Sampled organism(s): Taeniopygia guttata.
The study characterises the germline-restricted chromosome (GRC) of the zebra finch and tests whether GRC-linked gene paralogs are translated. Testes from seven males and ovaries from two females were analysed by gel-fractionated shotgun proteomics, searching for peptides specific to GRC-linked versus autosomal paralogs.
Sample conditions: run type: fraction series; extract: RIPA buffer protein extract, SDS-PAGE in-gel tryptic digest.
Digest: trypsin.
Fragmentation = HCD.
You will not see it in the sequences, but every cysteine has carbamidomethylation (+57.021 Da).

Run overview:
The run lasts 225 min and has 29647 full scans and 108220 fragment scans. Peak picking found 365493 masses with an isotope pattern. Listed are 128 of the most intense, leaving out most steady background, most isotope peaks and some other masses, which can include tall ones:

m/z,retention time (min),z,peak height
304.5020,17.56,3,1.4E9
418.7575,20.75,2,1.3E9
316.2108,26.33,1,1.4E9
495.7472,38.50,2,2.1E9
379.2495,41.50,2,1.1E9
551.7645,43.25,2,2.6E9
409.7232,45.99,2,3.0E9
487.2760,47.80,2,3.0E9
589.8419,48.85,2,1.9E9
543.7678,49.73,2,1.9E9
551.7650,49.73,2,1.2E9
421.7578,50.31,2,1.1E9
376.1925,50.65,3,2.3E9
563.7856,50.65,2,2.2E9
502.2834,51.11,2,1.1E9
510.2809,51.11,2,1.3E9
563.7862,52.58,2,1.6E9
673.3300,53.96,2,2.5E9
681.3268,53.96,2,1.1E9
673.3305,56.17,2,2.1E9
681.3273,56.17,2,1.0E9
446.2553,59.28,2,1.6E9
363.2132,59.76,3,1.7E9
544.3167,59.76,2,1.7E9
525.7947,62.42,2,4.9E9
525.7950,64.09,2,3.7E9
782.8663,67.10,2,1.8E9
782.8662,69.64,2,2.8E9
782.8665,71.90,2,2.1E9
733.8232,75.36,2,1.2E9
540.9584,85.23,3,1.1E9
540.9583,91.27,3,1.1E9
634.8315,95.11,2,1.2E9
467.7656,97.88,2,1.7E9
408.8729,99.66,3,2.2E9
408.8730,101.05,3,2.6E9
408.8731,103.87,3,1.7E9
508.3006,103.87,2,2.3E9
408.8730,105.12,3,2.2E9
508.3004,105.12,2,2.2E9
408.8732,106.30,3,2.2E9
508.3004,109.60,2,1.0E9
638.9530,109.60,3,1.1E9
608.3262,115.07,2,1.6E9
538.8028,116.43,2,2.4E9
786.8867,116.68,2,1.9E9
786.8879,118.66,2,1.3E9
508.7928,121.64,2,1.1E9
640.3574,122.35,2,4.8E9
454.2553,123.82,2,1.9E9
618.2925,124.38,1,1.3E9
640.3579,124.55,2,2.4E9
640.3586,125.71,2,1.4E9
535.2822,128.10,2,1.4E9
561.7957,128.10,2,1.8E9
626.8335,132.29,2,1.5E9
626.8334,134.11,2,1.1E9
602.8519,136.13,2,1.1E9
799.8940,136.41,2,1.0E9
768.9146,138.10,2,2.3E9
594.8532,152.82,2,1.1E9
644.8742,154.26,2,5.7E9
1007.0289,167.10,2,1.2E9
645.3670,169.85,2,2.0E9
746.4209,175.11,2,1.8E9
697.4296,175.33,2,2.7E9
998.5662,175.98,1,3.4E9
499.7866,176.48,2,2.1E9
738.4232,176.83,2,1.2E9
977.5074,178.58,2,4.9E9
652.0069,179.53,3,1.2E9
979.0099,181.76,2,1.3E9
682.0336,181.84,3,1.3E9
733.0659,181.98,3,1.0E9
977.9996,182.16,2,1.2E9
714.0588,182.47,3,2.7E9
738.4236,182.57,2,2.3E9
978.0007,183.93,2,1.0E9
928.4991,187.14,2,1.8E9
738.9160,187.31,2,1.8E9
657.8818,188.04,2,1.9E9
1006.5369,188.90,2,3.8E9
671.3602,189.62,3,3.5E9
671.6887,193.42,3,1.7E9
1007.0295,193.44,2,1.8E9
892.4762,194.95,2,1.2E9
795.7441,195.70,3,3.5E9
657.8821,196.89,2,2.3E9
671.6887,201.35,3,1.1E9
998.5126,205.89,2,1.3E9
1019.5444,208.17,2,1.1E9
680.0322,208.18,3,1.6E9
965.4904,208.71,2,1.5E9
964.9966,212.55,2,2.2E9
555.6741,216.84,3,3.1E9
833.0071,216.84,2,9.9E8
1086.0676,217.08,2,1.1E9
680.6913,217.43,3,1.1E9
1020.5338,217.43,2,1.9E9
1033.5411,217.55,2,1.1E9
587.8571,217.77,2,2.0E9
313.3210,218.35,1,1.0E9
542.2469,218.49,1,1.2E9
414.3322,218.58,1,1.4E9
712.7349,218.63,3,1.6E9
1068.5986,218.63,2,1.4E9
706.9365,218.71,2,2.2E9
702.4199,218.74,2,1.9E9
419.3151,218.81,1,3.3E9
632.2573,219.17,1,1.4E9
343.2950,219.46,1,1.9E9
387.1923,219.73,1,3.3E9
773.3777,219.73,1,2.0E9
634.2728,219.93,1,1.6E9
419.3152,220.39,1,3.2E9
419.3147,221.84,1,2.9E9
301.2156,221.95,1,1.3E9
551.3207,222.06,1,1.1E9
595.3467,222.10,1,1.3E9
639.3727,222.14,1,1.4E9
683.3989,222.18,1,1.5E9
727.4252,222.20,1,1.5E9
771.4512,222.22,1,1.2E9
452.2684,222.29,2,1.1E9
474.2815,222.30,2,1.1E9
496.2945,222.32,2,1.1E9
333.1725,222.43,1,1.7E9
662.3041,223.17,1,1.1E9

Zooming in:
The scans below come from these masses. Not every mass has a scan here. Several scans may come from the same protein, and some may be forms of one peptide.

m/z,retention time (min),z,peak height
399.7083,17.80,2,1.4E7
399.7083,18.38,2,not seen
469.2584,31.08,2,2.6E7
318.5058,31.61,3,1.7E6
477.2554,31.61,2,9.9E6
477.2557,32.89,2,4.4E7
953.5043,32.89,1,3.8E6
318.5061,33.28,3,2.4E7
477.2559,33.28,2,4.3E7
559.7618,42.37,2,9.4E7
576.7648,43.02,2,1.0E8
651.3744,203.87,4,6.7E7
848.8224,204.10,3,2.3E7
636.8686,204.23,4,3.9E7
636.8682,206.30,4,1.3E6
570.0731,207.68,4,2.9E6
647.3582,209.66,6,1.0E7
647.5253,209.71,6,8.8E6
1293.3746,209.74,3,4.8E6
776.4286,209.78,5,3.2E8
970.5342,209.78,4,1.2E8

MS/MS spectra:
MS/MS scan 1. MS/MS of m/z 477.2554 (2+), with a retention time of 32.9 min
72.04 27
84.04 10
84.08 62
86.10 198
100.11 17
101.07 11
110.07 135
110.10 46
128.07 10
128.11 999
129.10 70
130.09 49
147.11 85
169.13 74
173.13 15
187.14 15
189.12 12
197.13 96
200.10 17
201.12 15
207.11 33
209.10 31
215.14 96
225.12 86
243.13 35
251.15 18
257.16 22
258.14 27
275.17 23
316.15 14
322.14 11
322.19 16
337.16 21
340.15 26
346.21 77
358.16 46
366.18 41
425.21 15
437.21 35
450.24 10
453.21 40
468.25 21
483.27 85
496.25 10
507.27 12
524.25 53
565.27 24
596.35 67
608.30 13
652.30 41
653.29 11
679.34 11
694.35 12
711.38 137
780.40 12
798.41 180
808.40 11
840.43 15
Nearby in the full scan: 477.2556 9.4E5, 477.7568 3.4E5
Peptide candidates:
#1 [+42.0106]-LSDLHAQK - 0.85
Protein: Hemoglobin alpha, subunit A (HBAA, B5G3P7) (or a close relative)
Matched peaks: {"a1": 128.11, "imm. L/I": 86.10, "y7": 798.41, "y6": 711.38, "imm. H": 110.07, "a2": 215.14, "b2-H2O": 225.12, "y1": 147.11, "y4": 483.27, "y3": 346.21, "y1-H2O": 129.10, "y5": 596.35, "imm. K-NH3": 84.08, "y1-NH3": 130.09, "b3": 358.16, "internal-DLH": 366.18, "internal-SDLH": 453.21, "internal-DLHA": 437.21, "b2": 243.13, "internal-HA": 209.10, "y2-NH3": 258.14, "b3-H2O": 340.15, "y2": 275.17, "y2-H2O": 257.16, "internal-HAQ": 337.16, "prec-H2O 2+": 468.25, "internal-LH": 251.15, "internal-AQ": 200.10, "internal-LHA": 322.19, "internal-SDL": 316.15, "b5": 608.30, "y7-H2O": 780.40, "y6-NH3": 694.35, "b6": 679.34, "imm. Q": 101.07, "internal-LHAQ": 450.24, "imm. Q-NH3": 84.04}

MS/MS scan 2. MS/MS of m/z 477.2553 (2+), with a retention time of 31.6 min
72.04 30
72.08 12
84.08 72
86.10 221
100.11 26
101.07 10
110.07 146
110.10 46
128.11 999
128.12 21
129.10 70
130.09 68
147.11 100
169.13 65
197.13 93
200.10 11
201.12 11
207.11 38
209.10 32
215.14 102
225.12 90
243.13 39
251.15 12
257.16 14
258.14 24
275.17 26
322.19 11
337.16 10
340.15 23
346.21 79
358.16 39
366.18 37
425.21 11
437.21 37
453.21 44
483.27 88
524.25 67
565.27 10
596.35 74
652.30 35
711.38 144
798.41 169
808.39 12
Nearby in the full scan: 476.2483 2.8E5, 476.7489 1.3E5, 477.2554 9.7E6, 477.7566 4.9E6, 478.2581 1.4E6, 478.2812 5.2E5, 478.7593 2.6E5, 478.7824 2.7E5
The same precursor as scan 1. Recurring here: scan 1's b3, y1, y2, y3, y4, y5, y6 and y7.
Peptide candidates:
#1 [+42.0106]-LSDLHAQK - 0.85
Protein: Hemoglobin alpha, subunit A (HBAA, B5G3P7) (or a close relative)
Matched peaks: {"a1": 128.11, "imm. L/I": 86.10, "y7": 798.41, "imm. H": 110.07, "y6": 711.38, "a2": 215.14, "y1": 147.11, "b2-H2O": 225.12, "y4": 483.27, "y3": 346.21, "y5": 596.35, "imm. K-NH3": 84.08, "y1-H2O": 129.10, "y1-NH3": 130.09, "internal-SDLH": 453.21, "b2": 243.13, "b3": 358.16, "internal-DLHA": 437.21, "internal-DLH": 366.18, "internal-HA": 209.10, "y2": 275.17, "y2-NH3": 258.14, "b3-H2O": 340.15, "y2-H2O": 257.16, "internal-LH": 251.15, "internal-AQ": 200.10, "internal-LHA": 322.19, "imm. Q": 101.07, "internal-HAQ": 337.16}

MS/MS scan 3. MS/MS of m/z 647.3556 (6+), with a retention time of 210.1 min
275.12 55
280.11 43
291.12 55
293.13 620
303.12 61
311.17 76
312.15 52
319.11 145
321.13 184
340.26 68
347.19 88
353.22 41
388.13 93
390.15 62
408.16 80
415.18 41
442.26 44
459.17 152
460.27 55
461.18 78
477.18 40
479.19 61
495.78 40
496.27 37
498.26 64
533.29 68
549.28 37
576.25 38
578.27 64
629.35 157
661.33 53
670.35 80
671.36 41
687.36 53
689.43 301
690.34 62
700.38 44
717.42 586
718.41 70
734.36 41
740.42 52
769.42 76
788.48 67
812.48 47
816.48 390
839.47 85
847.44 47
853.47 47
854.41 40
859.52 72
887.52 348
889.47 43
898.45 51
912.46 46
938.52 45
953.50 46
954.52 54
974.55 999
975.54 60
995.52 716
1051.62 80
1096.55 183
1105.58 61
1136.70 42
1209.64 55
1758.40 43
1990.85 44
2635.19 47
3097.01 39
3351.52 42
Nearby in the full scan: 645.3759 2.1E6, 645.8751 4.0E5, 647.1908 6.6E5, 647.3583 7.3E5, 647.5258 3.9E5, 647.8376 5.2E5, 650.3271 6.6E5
Peptide candidates:
#1 VDPVNFKLLGQCFLVVVATRN[+0.9840]PSLLTPEVHASLDK with an M+1 precursor - 0.50
#2 VDPVNFKLLGQCFLVVVATRNPSLLTPEVHASLDK with an M+2 precursor - 0.15
#3 VDPVN[+0.9840]FKLLGQCFLVVVATRNPSLLTPEVHASLDK with an M+1 precursor - 0.15
A deamidated peptide is hard to tell from a heavier isotope of the unmodified one.
Protein: Hemoglobin alpha, subunit A (HBAA, B5G3P7) (or a close relative)
Matched peaks for the first candidate: {"y9": 995.52, "y10": 1096.55, "y6": 670.35, "y7": 769.42, "y5": 533.29, "y9 2+": 498.26, "y11": 1209.64, "b3": 312.15, "y8": 898.45, "y16 2+": 889.47}

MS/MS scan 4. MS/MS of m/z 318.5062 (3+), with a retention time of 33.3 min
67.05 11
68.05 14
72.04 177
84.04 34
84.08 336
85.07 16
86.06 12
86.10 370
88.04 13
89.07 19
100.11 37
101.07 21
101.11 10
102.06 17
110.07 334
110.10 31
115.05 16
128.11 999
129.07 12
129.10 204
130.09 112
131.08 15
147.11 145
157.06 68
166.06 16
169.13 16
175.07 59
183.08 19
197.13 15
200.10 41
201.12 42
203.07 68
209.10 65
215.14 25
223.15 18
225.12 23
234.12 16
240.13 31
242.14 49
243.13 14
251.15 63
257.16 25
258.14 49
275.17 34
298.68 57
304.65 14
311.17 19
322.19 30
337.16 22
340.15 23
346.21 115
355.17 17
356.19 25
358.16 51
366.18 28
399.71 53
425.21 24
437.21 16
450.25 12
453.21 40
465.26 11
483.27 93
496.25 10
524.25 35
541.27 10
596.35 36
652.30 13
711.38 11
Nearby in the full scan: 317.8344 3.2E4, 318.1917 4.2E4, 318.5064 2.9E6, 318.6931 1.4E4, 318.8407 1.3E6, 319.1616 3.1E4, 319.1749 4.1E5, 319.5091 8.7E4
Same neutral mass as scan 1, in a different charge state and at about the same time. Recurring here: that scan's b2, b3, y1, y2, y3, y4, y5 and y6.
Peptide candidates:
#1 [+42.0106]-LSDLHAQK - 0.90
Protein: Hemoglobin alpha, subunit A (HBAA, B5G3P7) (or a close relative)
Matched peaks: {"a1": 128.11, "imm. L/I": 86.10, "imm. K-NH3": 84.08, "imm. H": 110.07, "y1-H2O": 129.10, "y1": 147.11, "y3": 346.21, "y1-NH3": 130.09, "y4": 483.27, "internal-SD": 203.07, "internal-HA": 209.10, "internal-LH": 251.15, "internal-SD-CO": 175.07, "y5 2+": 298.68, "y7 2+": 399.71, "b3": 358.16, "y2-NH3": 258.14, "y4 2+": 242.14, "internal-AQ": 200.10, "internal-SDLH": 453.21, "y5": 596.35, "y2": 275.17, "imm. Q-NH3": 84.04, "internal-LHA": 322.19, "internal-DLH": 366.18, "y6 2+": 356.19, "a2": 215.14, "y2-H2O": 257.16, "b2-H2O": 225.12, "b3-H2O": 340.15, "internal-HAQ": 337.16, "imm. Q": 101.07, "internal-LH-CO": 223.15, "internal-DLHA": 437.21, "b5 2+": 304.65, "b2": 243.13, "imm. D": 88.04, "internal-LHAQ": 450.25, "y4-H2O": 465.26, "y6": 711.38, "imm. K": 101.11}

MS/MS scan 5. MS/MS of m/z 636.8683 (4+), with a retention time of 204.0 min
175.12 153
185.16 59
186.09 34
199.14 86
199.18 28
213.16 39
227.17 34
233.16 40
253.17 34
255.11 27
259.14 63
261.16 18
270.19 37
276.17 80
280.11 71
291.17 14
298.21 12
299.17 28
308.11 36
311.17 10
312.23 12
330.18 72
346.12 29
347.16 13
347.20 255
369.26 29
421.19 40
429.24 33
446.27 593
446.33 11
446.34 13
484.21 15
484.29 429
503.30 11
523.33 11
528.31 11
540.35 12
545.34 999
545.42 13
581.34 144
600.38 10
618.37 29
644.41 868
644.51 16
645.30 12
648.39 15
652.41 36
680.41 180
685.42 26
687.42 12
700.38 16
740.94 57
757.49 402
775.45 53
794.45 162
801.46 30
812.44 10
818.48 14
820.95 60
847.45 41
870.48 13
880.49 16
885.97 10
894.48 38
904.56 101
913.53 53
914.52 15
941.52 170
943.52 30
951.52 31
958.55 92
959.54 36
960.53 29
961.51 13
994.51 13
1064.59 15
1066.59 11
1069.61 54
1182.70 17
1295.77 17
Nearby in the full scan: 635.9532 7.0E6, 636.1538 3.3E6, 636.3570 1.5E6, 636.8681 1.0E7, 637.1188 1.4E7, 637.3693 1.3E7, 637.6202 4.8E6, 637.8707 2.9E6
Peptide candidates:
#1 LRVDPVNFKLLGQCFLVVVATR - 0.99
Protein: Hemoglobin alpha, subunit A (HBAA, B5G3P7) (or a close relative)
Matched peaks: {"y5": 545.34, "y6": 644.41, "y4": 446.27, "b4": 484.29, "y7": 757.49, "y3": 347.20, "b6": 680.41, "b8": 941.52, "b7": 794.45, "y1": 175.12, "b5": 581.34, "y8": 904.56, "internal-VV": 199.14, "y2": 276.17, "y3-NH3": 330.18, "internal-CF-CO": 280.11, "y2-NH3": 259.14, "b14 2+": 820.95, "internal-LV-CO": 185.16, "b13 2+": 740.94, "b9": 1069.61, "internal-CFL": 421.19, "internal-FL-CO": 233.16, "internal-LV": 213.16, "b15 2+": 894.48, "b2": 270.19, "internal-CF": 308.11, "a6": 652.41, "internal-LL": 227.17, "internal-GQ": 186.09, "b2-NH3": 253.17, "y4-NH3": 429.24, "b3": 369.26, "internal-GQC": 346.12, "internal-LGQ": 299.17, "internal-LL-CO": 199.18, "internal-FL": 261.16, "b10": 1182.70, "b11": 1295.77, "y9": 1064.59, "b11 2+": 648.39, "b5 2+": 291.17, "internal-LVV": 312.23, "internal-VVV": 298.21, "y5-NH3": 528.31, "internal-NFKL": 503.30, "internal-PVN": 311.17, "b14-NH3 2+": 812.44, "b15-NH3 2+": 885.97}

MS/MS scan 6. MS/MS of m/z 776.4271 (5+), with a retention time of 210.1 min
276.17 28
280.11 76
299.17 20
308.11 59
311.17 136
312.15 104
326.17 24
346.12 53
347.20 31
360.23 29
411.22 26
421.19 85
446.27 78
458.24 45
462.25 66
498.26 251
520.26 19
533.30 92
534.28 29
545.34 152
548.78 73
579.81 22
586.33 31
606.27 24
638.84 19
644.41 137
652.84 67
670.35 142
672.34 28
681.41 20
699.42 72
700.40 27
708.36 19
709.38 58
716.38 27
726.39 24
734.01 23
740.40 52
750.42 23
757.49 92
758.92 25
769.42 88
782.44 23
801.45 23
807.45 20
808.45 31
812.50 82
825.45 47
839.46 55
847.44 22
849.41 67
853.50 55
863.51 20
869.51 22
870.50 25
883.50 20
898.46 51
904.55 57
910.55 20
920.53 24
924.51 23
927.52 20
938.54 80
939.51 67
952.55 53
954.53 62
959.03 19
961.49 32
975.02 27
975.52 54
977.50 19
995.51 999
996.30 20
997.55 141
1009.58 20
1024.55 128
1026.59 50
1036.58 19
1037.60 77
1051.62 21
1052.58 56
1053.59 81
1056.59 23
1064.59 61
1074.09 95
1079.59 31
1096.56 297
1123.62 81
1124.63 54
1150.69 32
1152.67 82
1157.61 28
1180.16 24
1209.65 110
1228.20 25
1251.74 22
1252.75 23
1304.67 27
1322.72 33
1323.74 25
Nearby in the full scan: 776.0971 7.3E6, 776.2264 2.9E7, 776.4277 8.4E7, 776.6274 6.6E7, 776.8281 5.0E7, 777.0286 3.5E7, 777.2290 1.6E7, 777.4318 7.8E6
Peptide candidates:
#1 VDPVNFKLLGQCFLVVVATRNPSLLTPEVHASLDK with an M+1 precursor - 0.95
Protein: Hemoglobin alpha, subunit A (HBAA, B5G3P7) (or a close relative)
Matched peaks: {"y9": 995.51, "y10": 1096.56, "y9 2+": 498.26, "y6": 670.35, "internal-PVN": 311.17, "y19 2+": 1024.55, "y11": 1209.65, "b3": 312.15, "y20 2+": 1074.09, "y5": 533.30, "y7": 769.42, "internal-CFL": 421.19, "y21 2+": 1123.62, "internal-CF-CO": 280.11, "y10 2+": 548.78, "internal-PVNFKL": 699.42, "y17 2+": 939.51, "y4": 462.25, "internal-CF": 308.11, "y18 2+ isotope": 975.52, "internal-GQC": 346.12, "y8": 898.46, "b9": 1026.59, "y12": 1322.72, "internal-PVNFK": 586.33, "internal-FLV": 360.23, "b6": 672.34, "y18 2+": 975.02, "b4": 411.22, "y22 2+": 1180.16, "internal-PEV": 326.17, "b9-NH3": 1009.58, "internal-LGQ": 299.17, "y9-H2O": 977.50, "internal-CFLV": 520.26}

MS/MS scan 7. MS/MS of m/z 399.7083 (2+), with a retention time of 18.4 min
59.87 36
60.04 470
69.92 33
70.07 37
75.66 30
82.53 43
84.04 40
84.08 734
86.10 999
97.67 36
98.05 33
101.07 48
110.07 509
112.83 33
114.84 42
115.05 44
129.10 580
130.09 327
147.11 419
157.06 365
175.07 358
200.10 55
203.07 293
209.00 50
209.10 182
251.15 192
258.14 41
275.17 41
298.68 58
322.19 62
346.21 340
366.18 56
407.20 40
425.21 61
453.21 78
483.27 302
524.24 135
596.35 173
Compared with scan 2, the neutral mass is about 155.09 Da lighter. The peaks in common include that scan's y1, y2, y3, y4 and y5. Moved by the same mass: scan 2's b3 to 203.07 (b2 here).
Peptide candidates:
#1 SDLHAQK - 0.98
Protein: Hemoglobin alpha, subunit A (HBAA, B5G3P7) (or a close relative)
Matched peaks: {"imm. L/I": 86.10, "imm. K-NH3": 84.08, "y1-H2O": 129.10, "imm. H": 110.07, "a1": 60.04, "y1": 147.11, "a2": 175.07, "y3": 346.21, "y1-NH3": 130.09, "y4": 483.27, "b2": 203.07, "internal-LH": 251.15, "internal-HA": 209.10, "y5": 596.35, "b5": 524.24, "b4": 453.21, "internal-LHA": 322.19, "a4": 425.21, "y5 2+": 298.68, "internal-DLH": 366.18, "internal-AQ": 200.10, "imm. Q": 101.07, "y2": 275.17, "y2-NH3": 258.14, "imm. Q-NH3": 84.04}

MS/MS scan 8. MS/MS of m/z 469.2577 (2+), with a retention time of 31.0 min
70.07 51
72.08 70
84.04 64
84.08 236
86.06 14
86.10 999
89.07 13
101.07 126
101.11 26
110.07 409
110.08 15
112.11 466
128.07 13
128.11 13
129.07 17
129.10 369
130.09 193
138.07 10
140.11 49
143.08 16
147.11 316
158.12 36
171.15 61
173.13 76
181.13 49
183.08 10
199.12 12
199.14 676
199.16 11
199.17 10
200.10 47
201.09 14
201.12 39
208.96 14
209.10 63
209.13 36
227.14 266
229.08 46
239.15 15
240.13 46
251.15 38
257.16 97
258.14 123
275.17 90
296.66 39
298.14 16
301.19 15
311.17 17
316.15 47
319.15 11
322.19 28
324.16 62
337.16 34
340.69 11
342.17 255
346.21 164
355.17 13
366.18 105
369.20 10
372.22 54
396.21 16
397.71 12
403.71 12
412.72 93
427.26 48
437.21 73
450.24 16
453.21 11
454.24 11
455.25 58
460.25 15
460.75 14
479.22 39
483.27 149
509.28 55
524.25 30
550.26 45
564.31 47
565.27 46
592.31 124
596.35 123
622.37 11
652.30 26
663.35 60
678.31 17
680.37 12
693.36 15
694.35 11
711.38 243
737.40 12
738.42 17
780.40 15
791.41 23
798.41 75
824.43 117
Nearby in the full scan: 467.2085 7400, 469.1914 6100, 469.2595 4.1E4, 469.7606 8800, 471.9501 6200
Relative to scan 2, this peptide measures about 16.00 Da lighter. Shared peaks include scan 2's y1, y2, y3, y4, y5, y6 and y7. Shifted by that mass: scan 2's b2 to 227.14, b3 to 342.17.
Peptide candidates:
#1 [+26.0157]-LSDLHAQK - 0.80
Protein: Hemoglobin alpha, subunit A (HBAA, B5G3P7) (or a close relative), if the peptide is right
Matched peaks: {"imm. L/I": 86.10, "a2": 199.14, "a1": 112.11, "imm. H": 110.07, "y1-H2O": 129.10, "y1": 147.11, "b2": 227.14, "b3": 342.17, "y6": 711.38, "imm. K-NH3": 84.08, "y1-NH3": 130.09, "y3": 346.21, "y4": 483.27, "imm. Q": 101.07, "b5": 592.31, "y5": 596.35, "y2-NH3": 258.14, "internal-DLH": 366.18, "y2-H2O": 257.16, "y2": 275.17, "y7": 798.41, "internal-DLHA": 437.21, "imm. Q-NH3": 84.04, "internal-HA": 209.10, "b3-H2O": 324.16, "b6": 663.35, "b4": 455.25, "b1": 140.11, "a4": 427.26, "internal-AQ": 200.10, "internal-SDL": 316.15, "a5": 564.31, "b5 2+": 296.66, "internal-LH": 251.15, "b2-H2O": 209.13, "internal-HAQ": 337.16, "internal-LHA": 322.19, "imm. K": 101.11, "b7": 791.41, "internal-LHAQ": 450.24, "b7 2+": 396.21, "internal-SDL-H2O": 298.14, "y6-H2O": 693.36, "prec-H2O 2+": 460.25, "y7-H2O": 780.40, "prec-NH3 2+": 460.75, "y6-NH3": 694.35, "internal-SDLH": 453.21}

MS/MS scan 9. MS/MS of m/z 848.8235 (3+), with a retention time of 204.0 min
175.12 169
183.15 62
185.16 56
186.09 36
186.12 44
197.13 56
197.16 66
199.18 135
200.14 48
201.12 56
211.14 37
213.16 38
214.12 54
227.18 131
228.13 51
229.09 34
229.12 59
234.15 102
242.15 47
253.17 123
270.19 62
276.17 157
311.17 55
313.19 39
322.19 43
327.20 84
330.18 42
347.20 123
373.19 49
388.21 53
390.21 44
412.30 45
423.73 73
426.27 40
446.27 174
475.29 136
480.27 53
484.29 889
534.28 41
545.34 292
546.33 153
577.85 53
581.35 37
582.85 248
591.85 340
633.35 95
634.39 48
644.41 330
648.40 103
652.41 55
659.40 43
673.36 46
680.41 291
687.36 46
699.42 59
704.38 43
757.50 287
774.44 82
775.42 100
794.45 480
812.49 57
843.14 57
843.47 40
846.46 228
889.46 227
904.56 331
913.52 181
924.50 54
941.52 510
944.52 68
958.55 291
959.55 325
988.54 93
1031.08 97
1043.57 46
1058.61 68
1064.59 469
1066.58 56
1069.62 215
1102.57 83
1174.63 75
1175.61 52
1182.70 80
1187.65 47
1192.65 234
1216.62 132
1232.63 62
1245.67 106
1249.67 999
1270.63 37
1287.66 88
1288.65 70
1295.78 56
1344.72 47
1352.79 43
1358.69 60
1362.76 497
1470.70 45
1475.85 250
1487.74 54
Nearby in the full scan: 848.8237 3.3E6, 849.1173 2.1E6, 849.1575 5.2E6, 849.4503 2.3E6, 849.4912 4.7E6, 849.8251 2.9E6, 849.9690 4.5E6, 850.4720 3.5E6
The same neutral mass as scan 5, at another charge and at about the same time. Shared peaks include scan 5's y2, y3, y4, y5, y6, y7, y8 and y9.
Peptide candidates:
#1 LRVDPVNFKLLGQCFLVVVATR - 0.99
Protein: Hemoglobin alpha, subunit A (HBAA, B5G3P7) (or a close relative)
Matched peaks: {"y11": 1249.67, "b4": 484.29, "b8": 941.52, "y12": 1362.76, "b7": 794.45, "y9": 1064.59, "b10 2+": 591.85, "y8": 904.56, "y6": 644.41, "y5": 545.34, "b6": 680.41, "y7": 757.50, "y13": 1475.85, "b10-H2O 2+": 582.85, "y10": 1192.65, "b9": 1069.62, "a8": 913.52, "y4": 446.27, "y1": 175.12, "y2": 276.17, "internal-LL-CO": 199.18, "internal-LL": 227.18, "b2-NH3": 253.17, "y3": 347.20, "b11 2+": 648.40, "y18 2+": 1031.08, "b10": 1182.70, "b2": 270.19, "internal-PVNFKL": 699.42, "prec-NH3 3+": 843.14, "b11": 1295.78, "internal-PV": 197.13, "internal-LV-CO": 185.16, "internal-PVN": 311.17, "a6": 652.41, "internal-VN": 214.12, "b8-NH3": 924.50, "internal-VN-CO": 186.12, "y3-NH3": 330.18, "internal-LV": 213.16, "b5": 581.35, "internal-GQ": 186.09}

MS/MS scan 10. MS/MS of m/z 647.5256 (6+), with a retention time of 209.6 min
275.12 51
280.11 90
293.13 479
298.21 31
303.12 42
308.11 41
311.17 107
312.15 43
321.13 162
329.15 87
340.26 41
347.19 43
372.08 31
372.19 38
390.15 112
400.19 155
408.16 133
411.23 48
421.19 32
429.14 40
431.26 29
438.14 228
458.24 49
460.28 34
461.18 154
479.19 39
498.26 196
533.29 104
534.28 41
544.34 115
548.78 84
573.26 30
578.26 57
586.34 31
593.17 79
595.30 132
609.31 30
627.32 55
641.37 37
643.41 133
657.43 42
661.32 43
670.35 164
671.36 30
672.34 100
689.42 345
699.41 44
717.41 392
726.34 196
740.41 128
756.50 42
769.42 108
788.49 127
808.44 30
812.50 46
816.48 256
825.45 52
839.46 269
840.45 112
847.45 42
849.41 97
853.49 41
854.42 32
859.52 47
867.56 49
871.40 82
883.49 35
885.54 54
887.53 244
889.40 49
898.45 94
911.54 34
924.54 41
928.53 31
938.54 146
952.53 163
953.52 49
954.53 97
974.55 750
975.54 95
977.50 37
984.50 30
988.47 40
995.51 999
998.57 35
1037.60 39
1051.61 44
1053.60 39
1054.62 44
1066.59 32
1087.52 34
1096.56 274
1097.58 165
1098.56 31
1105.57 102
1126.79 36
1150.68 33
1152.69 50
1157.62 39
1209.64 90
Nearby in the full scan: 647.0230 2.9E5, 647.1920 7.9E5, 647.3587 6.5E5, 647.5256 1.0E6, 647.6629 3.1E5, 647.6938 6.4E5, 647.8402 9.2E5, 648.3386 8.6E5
Peptide candidates:
#1 VDPVNFKLLGQCFLVVVATRNPSLLTPEVHASLDK with an M+3 precursor - 0.80
Protein: Hemoglobin alpha, subunit A (HBAA, B5G3P7) (or a close relative), if the peptide is right
Matched peaks: {"y9": 995.51, "y10": 1096.56, "y9 2+": 498.26, "y6": 670.35, "y7": 769.42, "internal-PVN": 311.17, "y5": 533.29, "b6": 672.34, "y8": 898.45, "y11": 1209.64, "y10 2+": 548.78, "internal-PVNF": 458.24, "b4": 411.23, "internal-PVNFKL": 699.41, "b3": 312.15, "y9-H2O": 977.50, "b10-NH3": 1066.59, "internal-VVV": 298.21}

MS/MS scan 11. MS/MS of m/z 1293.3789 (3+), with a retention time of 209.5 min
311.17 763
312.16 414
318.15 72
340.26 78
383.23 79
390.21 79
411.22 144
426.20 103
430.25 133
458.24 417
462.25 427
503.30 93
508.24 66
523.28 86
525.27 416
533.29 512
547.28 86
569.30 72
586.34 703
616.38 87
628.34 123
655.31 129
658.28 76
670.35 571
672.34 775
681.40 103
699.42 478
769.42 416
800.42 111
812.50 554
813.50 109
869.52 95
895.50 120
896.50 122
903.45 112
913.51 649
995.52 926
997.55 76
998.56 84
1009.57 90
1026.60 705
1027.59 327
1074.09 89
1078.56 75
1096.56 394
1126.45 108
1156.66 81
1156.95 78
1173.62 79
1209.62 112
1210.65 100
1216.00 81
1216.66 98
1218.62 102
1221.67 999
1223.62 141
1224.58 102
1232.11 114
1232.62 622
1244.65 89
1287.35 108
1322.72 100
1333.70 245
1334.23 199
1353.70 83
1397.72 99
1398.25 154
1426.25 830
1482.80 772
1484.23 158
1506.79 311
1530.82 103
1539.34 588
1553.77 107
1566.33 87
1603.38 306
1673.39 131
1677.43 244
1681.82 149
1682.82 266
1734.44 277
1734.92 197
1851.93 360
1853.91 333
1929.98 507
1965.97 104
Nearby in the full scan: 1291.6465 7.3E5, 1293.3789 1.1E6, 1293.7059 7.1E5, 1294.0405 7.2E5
Peptide candidates:
#1 VDPVNFKLLGQCFLVVVATRNPSLLTPEVHASLDK with an M+1 precursor - 0.99
Protein: Hemoglobin alpha, subunit A (HBAA, B5G3P7) (or a close relative)
Matched peaks: {"y33 3+": 1221.67, "y9": 995.52, "y26 2+": 1426.25, "b6": 672.34, "y27 2+": 1482.80, "internal-PVN": 311.17, "b9": 1026.60, "internal-PVNFK": 586.34, "b8": 913.51, "y28 2+": 1539.34, "y6": 670.35, "y5": 533.29, "internal-PVNFKL": 699.42, "y4": 462.25, "internal-PVNF": 458.24, "b5": 525.27, "y7": 769.42, "b3": 312.16, "y10": 1096.56, "y14": 1506.79, "y29 2+": 1603.38, "y24 2+": 1333.70, "b4": 411.22, "b6-NH3": 655.31, "b8-NH3": 896.50, "b8-H2O": 895.50, "b7": 800.42, "prec-NH3 3+": 1287.35, "y28-NH3 2+": 1530.82, "y12": 1322.72, "y25 2+": 1397.72, "internal-NFKL": 503.30, "b9-NH3": 1009.57, "y20 2+": 1074.09, "b12-H2O": 1353.70, "internal-NFK": 390.21, "a4": 383.23, "y10-H2O": 1078.56, "b5-NH3": 508.24}

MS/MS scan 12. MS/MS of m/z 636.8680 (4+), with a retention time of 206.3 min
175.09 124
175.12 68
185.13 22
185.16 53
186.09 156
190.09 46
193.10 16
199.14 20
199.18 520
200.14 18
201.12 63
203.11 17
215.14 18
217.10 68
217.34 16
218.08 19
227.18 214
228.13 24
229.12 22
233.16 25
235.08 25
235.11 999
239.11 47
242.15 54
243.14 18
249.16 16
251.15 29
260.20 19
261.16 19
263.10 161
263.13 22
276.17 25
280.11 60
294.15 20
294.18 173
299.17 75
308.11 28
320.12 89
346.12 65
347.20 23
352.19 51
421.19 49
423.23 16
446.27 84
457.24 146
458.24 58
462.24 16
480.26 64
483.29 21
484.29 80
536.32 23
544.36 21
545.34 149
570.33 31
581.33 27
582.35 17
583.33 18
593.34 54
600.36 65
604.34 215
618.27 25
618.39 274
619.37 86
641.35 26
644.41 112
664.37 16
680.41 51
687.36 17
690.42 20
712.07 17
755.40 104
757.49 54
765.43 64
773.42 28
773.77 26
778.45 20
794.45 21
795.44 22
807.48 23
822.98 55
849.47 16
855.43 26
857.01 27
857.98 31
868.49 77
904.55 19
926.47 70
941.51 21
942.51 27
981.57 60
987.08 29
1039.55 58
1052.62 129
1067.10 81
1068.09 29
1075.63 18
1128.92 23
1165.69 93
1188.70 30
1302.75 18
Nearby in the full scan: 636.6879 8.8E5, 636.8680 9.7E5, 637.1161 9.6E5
The same precursor as scan 5, but 2 min later. Recurring here: that scan's y1, y2, y3, y4, y5, y6, y7 and y8.
Peptide candidates:
#1 LRVDPVNFKLLGQCFLVVVATR - 0.90
Protein: Hemoglobin alpha, subunit A (HBAA, B5G3P7) (or a close relative)
Matched peaks: {"y5": 545.34, "y6": 644.41, "y4": 446.27, "b4": 484.29, "y1": 175.12, "y7": 757.49, "b6": 680.41, "b16-NH3 2+": 942.51, "b5": 581.33, "y2": 276.17, "y3": 347.20, "b7": 794.45, "b8": 941.51, "y8": 904.55, "b10-NH3 2+": 583.33}
Probable co-eluting peptide: DFGALTHLALINAIYFK [z=3] - b2 263.10, y2 294.18, b3 320.12, y3 457.24, y4 570.33, y6 755.40, b8 855.43, y7 868.49, b9 926.47, y8 981.57, b10 1039.55, y9 1052.62, y10 1165.69, y11 1302.75

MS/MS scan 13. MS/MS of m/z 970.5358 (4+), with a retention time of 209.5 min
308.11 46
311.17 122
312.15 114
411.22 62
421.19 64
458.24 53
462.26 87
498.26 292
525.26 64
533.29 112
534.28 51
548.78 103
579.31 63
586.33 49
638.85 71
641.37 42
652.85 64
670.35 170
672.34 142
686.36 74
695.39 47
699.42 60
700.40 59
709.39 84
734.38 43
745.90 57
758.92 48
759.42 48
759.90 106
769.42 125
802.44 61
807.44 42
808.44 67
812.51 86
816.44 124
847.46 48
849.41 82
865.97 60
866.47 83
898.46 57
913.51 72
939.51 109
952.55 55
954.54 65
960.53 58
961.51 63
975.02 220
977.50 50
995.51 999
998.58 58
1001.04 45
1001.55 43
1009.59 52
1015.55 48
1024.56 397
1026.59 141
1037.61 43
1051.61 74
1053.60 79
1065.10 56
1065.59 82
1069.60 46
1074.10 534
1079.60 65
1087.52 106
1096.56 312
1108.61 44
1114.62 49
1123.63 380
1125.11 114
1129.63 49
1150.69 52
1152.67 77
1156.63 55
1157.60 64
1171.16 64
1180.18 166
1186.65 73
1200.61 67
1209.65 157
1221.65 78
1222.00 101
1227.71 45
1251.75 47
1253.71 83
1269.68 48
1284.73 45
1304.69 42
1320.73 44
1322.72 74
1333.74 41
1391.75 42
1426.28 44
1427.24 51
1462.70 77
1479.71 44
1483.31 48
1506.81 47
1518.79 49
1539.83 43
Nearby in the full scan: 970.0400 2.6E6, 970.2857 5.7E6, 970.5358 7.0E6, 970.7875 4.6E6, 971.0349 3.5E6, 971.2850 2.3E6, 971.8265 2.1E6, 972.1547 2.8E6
Peptide candidates:
#1 VDPVNFKLLGQCFLVVVATRNPSLLTPEVHASLDK with an M+2 precursor - 0.99
Protein: Hemoglobin alpha, subunit A (HBAA, B5G3P7) (or a close relative)
Matched peaks: {"y9": 995.51, "y20 2+": 1074.10, "y19 2+": 1024.56, "y21 2+": 1123.63, "y10": 1096.56, "y9 2+": 498.26, "y18 2+": 975.02, "y6": 670.35, "y22 2+": 1180.18, "y11": 1209.65, "b6": 672.34, "b9": 1026.59, "y7": 769.42, "b14 2+": 816.44, "internal-PVN": 311.17, "b3": 312.15, "y5": 533.29, "y17 2+": 939.51, "b13 2+": 759.90, "y10 2+": 548.78, "y4": 462.26, "b15 2+ isotope": 866.47, "y23 2+": 1253.71, "b10-H2O": 1065.59, "b12 2+": 686.36, "y12": 1322.72, "b8": 913.51, "y22-H2O 2+": 1171.16, "internal-CFL": 421.19, "b5": 525.26, "b4": 411.22, "internal-PVNFKL": 699.42, "b15 2+": 865.97, "y8": 898.46, "y20-H2O 2+": 1065.10, "internal-PVNF": 458.24, "y9-H2O": 977.50, "b13": 1518.79, "y21-H2O 2+": 1114.62, "internal-PVNFK": 586.33, "b23-NH3 2+": 1269.68, "y19-H2O 2+": 1015.55, "y14": 1506.81, "internal-CF": 308.11, "y26 2+": 1426.28, "y13-H2O": 1391.75, "b14-H2O 2+": 807.44, "y24 2+": 1333.74}

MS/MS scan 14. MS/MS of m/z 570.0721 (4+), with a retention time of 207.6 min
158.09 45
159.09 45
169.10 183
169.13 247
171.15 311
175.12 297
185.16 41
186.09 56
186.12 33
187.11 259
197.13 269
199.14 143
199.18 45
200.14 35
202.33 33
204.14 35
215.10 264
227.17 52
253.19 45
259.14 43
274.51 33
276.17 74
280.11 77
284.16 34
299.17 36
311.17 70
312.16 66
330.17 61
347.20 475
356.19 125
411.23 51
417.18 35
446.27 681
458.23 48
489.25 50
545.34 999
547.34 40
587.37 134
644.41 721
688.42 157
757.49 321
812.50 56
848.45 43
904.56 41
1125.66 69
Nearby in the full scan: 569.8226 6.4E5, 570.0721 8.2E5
Peptide candidates:
#1 VDPVNFKLLGQCFLVVVATR with an M+2 precursor - 0.95
Protein: Hemoglobin alpha, subunit A (HBAA, B5G3P7) (or a close relative)
Matched peaks: {"y5": 545.34, "y6": 644.41, "y4": 446.27, "y3": 347.20, "y7": 757.49, "internal-VV-CO": 171.15, "y1": 175.12, "internal-PV": 197.13, "b2": 215.10, "a2": 187.11, "internal-PV-CO": 169.13, "internal-VV": 199.14, "y2": 276.17, "internal-PVN": 311.17, "b3": 312.16, "y3-NH3": 330.17, "internal-GQ": 186.09, "internal-LL": 227.17, "b4": 411.23, "internal-LL-CO": 199.18, "y1-NH3": 158.09, "y2-NH3": 259.14, "y8": 904.56, "internal-LGQ": 299.17, "a3": 284.16}

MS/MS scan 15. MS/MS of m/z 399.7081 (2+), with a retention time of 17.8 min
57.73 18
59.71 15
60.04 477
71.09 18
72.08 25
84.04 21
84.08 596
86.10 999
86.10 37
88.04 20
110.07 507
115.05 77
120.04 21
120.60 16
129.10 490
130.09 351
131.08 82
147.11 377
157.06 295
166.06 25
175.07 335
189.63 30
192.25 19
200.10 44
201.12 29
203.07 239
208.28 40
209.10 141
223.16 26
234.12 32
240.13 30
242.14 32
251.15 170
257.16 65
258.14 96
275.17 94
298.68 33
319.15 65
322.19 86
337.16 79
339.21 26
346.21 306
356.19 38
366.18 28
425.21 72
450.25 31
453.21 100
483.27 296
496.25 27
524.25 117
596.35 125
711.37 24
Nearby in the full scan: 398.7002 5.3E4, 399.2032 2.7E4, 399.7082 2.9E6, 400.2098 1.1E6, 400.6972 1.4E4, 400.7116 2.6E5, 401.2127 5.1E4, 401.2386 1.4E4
The same precursor as scan 7. Shared peaks include scan 7's b4, b5, y1, y2, y3, y4, y5 and y5 2+.
Peptide candidates:
#1 SDLHAQK - 0.99
Protein: Hemoglobin alpha, subunit A (HBAA, B5G3P7) (or a close relative)
Matched peaks: {"imm. L/I": 86.10, "imm. K-NH3": 84.08, "imm. H": 110.07, "y1-H2O": 129.10, "a1": 60.04, "y1": 147.11, "y1-NH3": 130.09, "a2": 175.07, "y3": 346.21, "y4": 483.27, "b2": 203.07, "internal-LH": 251.15, "internal-HA": 209.10, "y5": 596.35, "b5": 524.25, "b4": 453.21, "y2-NH3": 258.14, "y2": 275.17, "internal-LHA": 322.19, "internal-HAQ": 337.16, "a4": 425.21, "y2-H2O": 257.16, "internal-AQ": 200.10, "y6 2+": 356.19, "y5 2+": 298.68, "y4 2+": 242.14, "internal-LHAQ": 450.25, "a5": 496.25, "internal-LH-CO": 223.16, "y6": 711.37, "imm. Q-NH3": 84.04, "imm. D": 88.04}

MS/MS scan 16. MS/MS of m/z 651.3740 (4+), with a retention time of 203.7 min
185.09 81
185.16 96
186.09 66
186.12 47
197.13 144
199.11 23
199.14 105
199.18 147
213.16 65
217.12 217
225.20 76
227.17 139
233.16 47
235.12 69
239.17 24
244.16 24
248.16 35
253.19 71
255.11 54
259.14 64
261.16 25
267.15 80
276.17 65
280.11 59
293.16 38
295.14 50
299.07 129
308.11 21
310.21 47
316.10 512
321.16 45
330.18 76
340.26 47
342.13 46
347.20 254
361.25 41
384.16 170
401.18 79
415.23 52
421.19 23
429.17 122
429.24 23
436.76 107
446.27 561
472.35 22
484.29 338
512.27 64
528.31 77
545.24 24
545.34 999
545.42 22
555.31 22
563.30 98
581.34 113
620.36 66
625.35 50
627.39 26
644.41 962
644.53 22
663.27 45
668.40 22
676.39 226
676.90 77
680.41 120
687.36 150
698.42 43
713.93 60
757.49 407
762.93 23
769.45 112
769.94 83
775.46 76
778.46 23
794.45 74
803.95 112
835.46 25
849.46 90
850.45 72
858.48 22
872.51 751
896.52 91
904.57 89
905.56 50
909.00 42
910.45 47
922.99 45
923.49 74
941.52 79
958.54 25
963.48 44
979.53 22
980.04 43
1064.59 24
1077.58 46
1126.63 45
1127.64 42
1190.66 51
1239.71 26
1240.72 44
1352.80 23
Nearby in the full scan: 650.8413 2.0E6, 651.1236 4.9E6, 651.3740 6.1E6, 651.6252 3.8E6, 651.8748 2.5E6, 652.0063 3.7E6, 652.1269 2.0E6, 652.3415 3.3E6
Peptide candidates: unidentified

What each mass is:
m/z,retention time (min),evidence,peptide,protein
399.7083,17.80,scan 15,SDLHAQK,HBAA (or a close relative)
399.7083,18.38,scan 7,SDLHAQK,HBAA (or a close relative)
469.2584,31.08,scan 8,[+26.0157]-LSDLHAQK (uncertain),"HBAA (or a close relative), if the peptide is right"
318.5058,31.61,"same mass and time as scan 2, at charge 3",[+42.0106]-LSDLHAQK,HBAA (or a close relative)
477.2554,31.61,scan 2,[+42.0106]-LSDLHAQK,HBAA (or a close relative)
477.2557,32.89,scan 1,[+42.0106]-LSDLHAQK,HBAA (or a close relative)
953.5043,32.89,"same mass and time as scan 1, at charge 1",[+42.0106]-LSDLHAQK,HBAA (or a close relative)
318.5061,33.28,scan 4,[+42.0106]-LSDLHAQK,HBAA (or a close relative)
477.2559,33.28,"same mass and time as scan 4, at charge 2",[+42.0106]-LSDLHAQK,HBAA (or a close relative)
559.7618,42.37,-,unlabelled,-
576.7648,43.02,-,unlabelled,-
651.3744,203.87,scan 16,unlabelled,-
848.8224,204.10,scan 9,LRVDPVNFKLLGQCFLVVVATR,HBAA (or a close relative)
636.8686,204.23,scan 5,LRVDPVNFKLLGQCFLVVVATR,HBAA (or a close relative)
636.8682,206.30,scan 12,LRVDPVNFKLLGQCFLVVVATR,HBAA (or a close relative)
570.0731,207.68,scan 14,VDPVNFKLLGQCFLVVVATR with an M+2 precursor,HBAA (or a close relative)
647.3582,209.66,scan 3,VDPVNFKLLGQCFLVVVATRN[+0.9840]PSLLTPEVHASLDK with an M+1 precursor (uncertain),HBAA (or a close relative)
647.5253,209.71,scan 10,VDPVNFKLLGQCFLVVVATRNPSLLTPEVHASLDK with an M+3 precursor (uncertain),"HBAA (or a close relative), if the peptide is right"
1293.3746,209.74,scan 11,VDPVNFKLLGQCFLVVVATRNPSLLTPEVHASLDK with an M+1 precursor,HBAA (or a close relative)
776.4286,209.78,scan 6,VDPVNFKLLGQCFLVVVATRNPSLLTPEVHASLDK with an M+1 precursor,HBAA (or a close relative)
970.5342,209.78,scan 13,VDPVNFKLLGQCFLVVVATRNPSLLTPEVHASLDK with an M+2 precursor,HBAA (or a close relative)

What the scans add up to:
- Scans 1, 2, 3, 4, 5, 6, 7, 9, 11, 12, 13, 14 and 15: 5 peptides of Hemoglobin alpha, subunit A (HBAA, B5G3P7). These scans cover residues 84-128 of its 142 residues. Scans 8 and 10 may belong here too.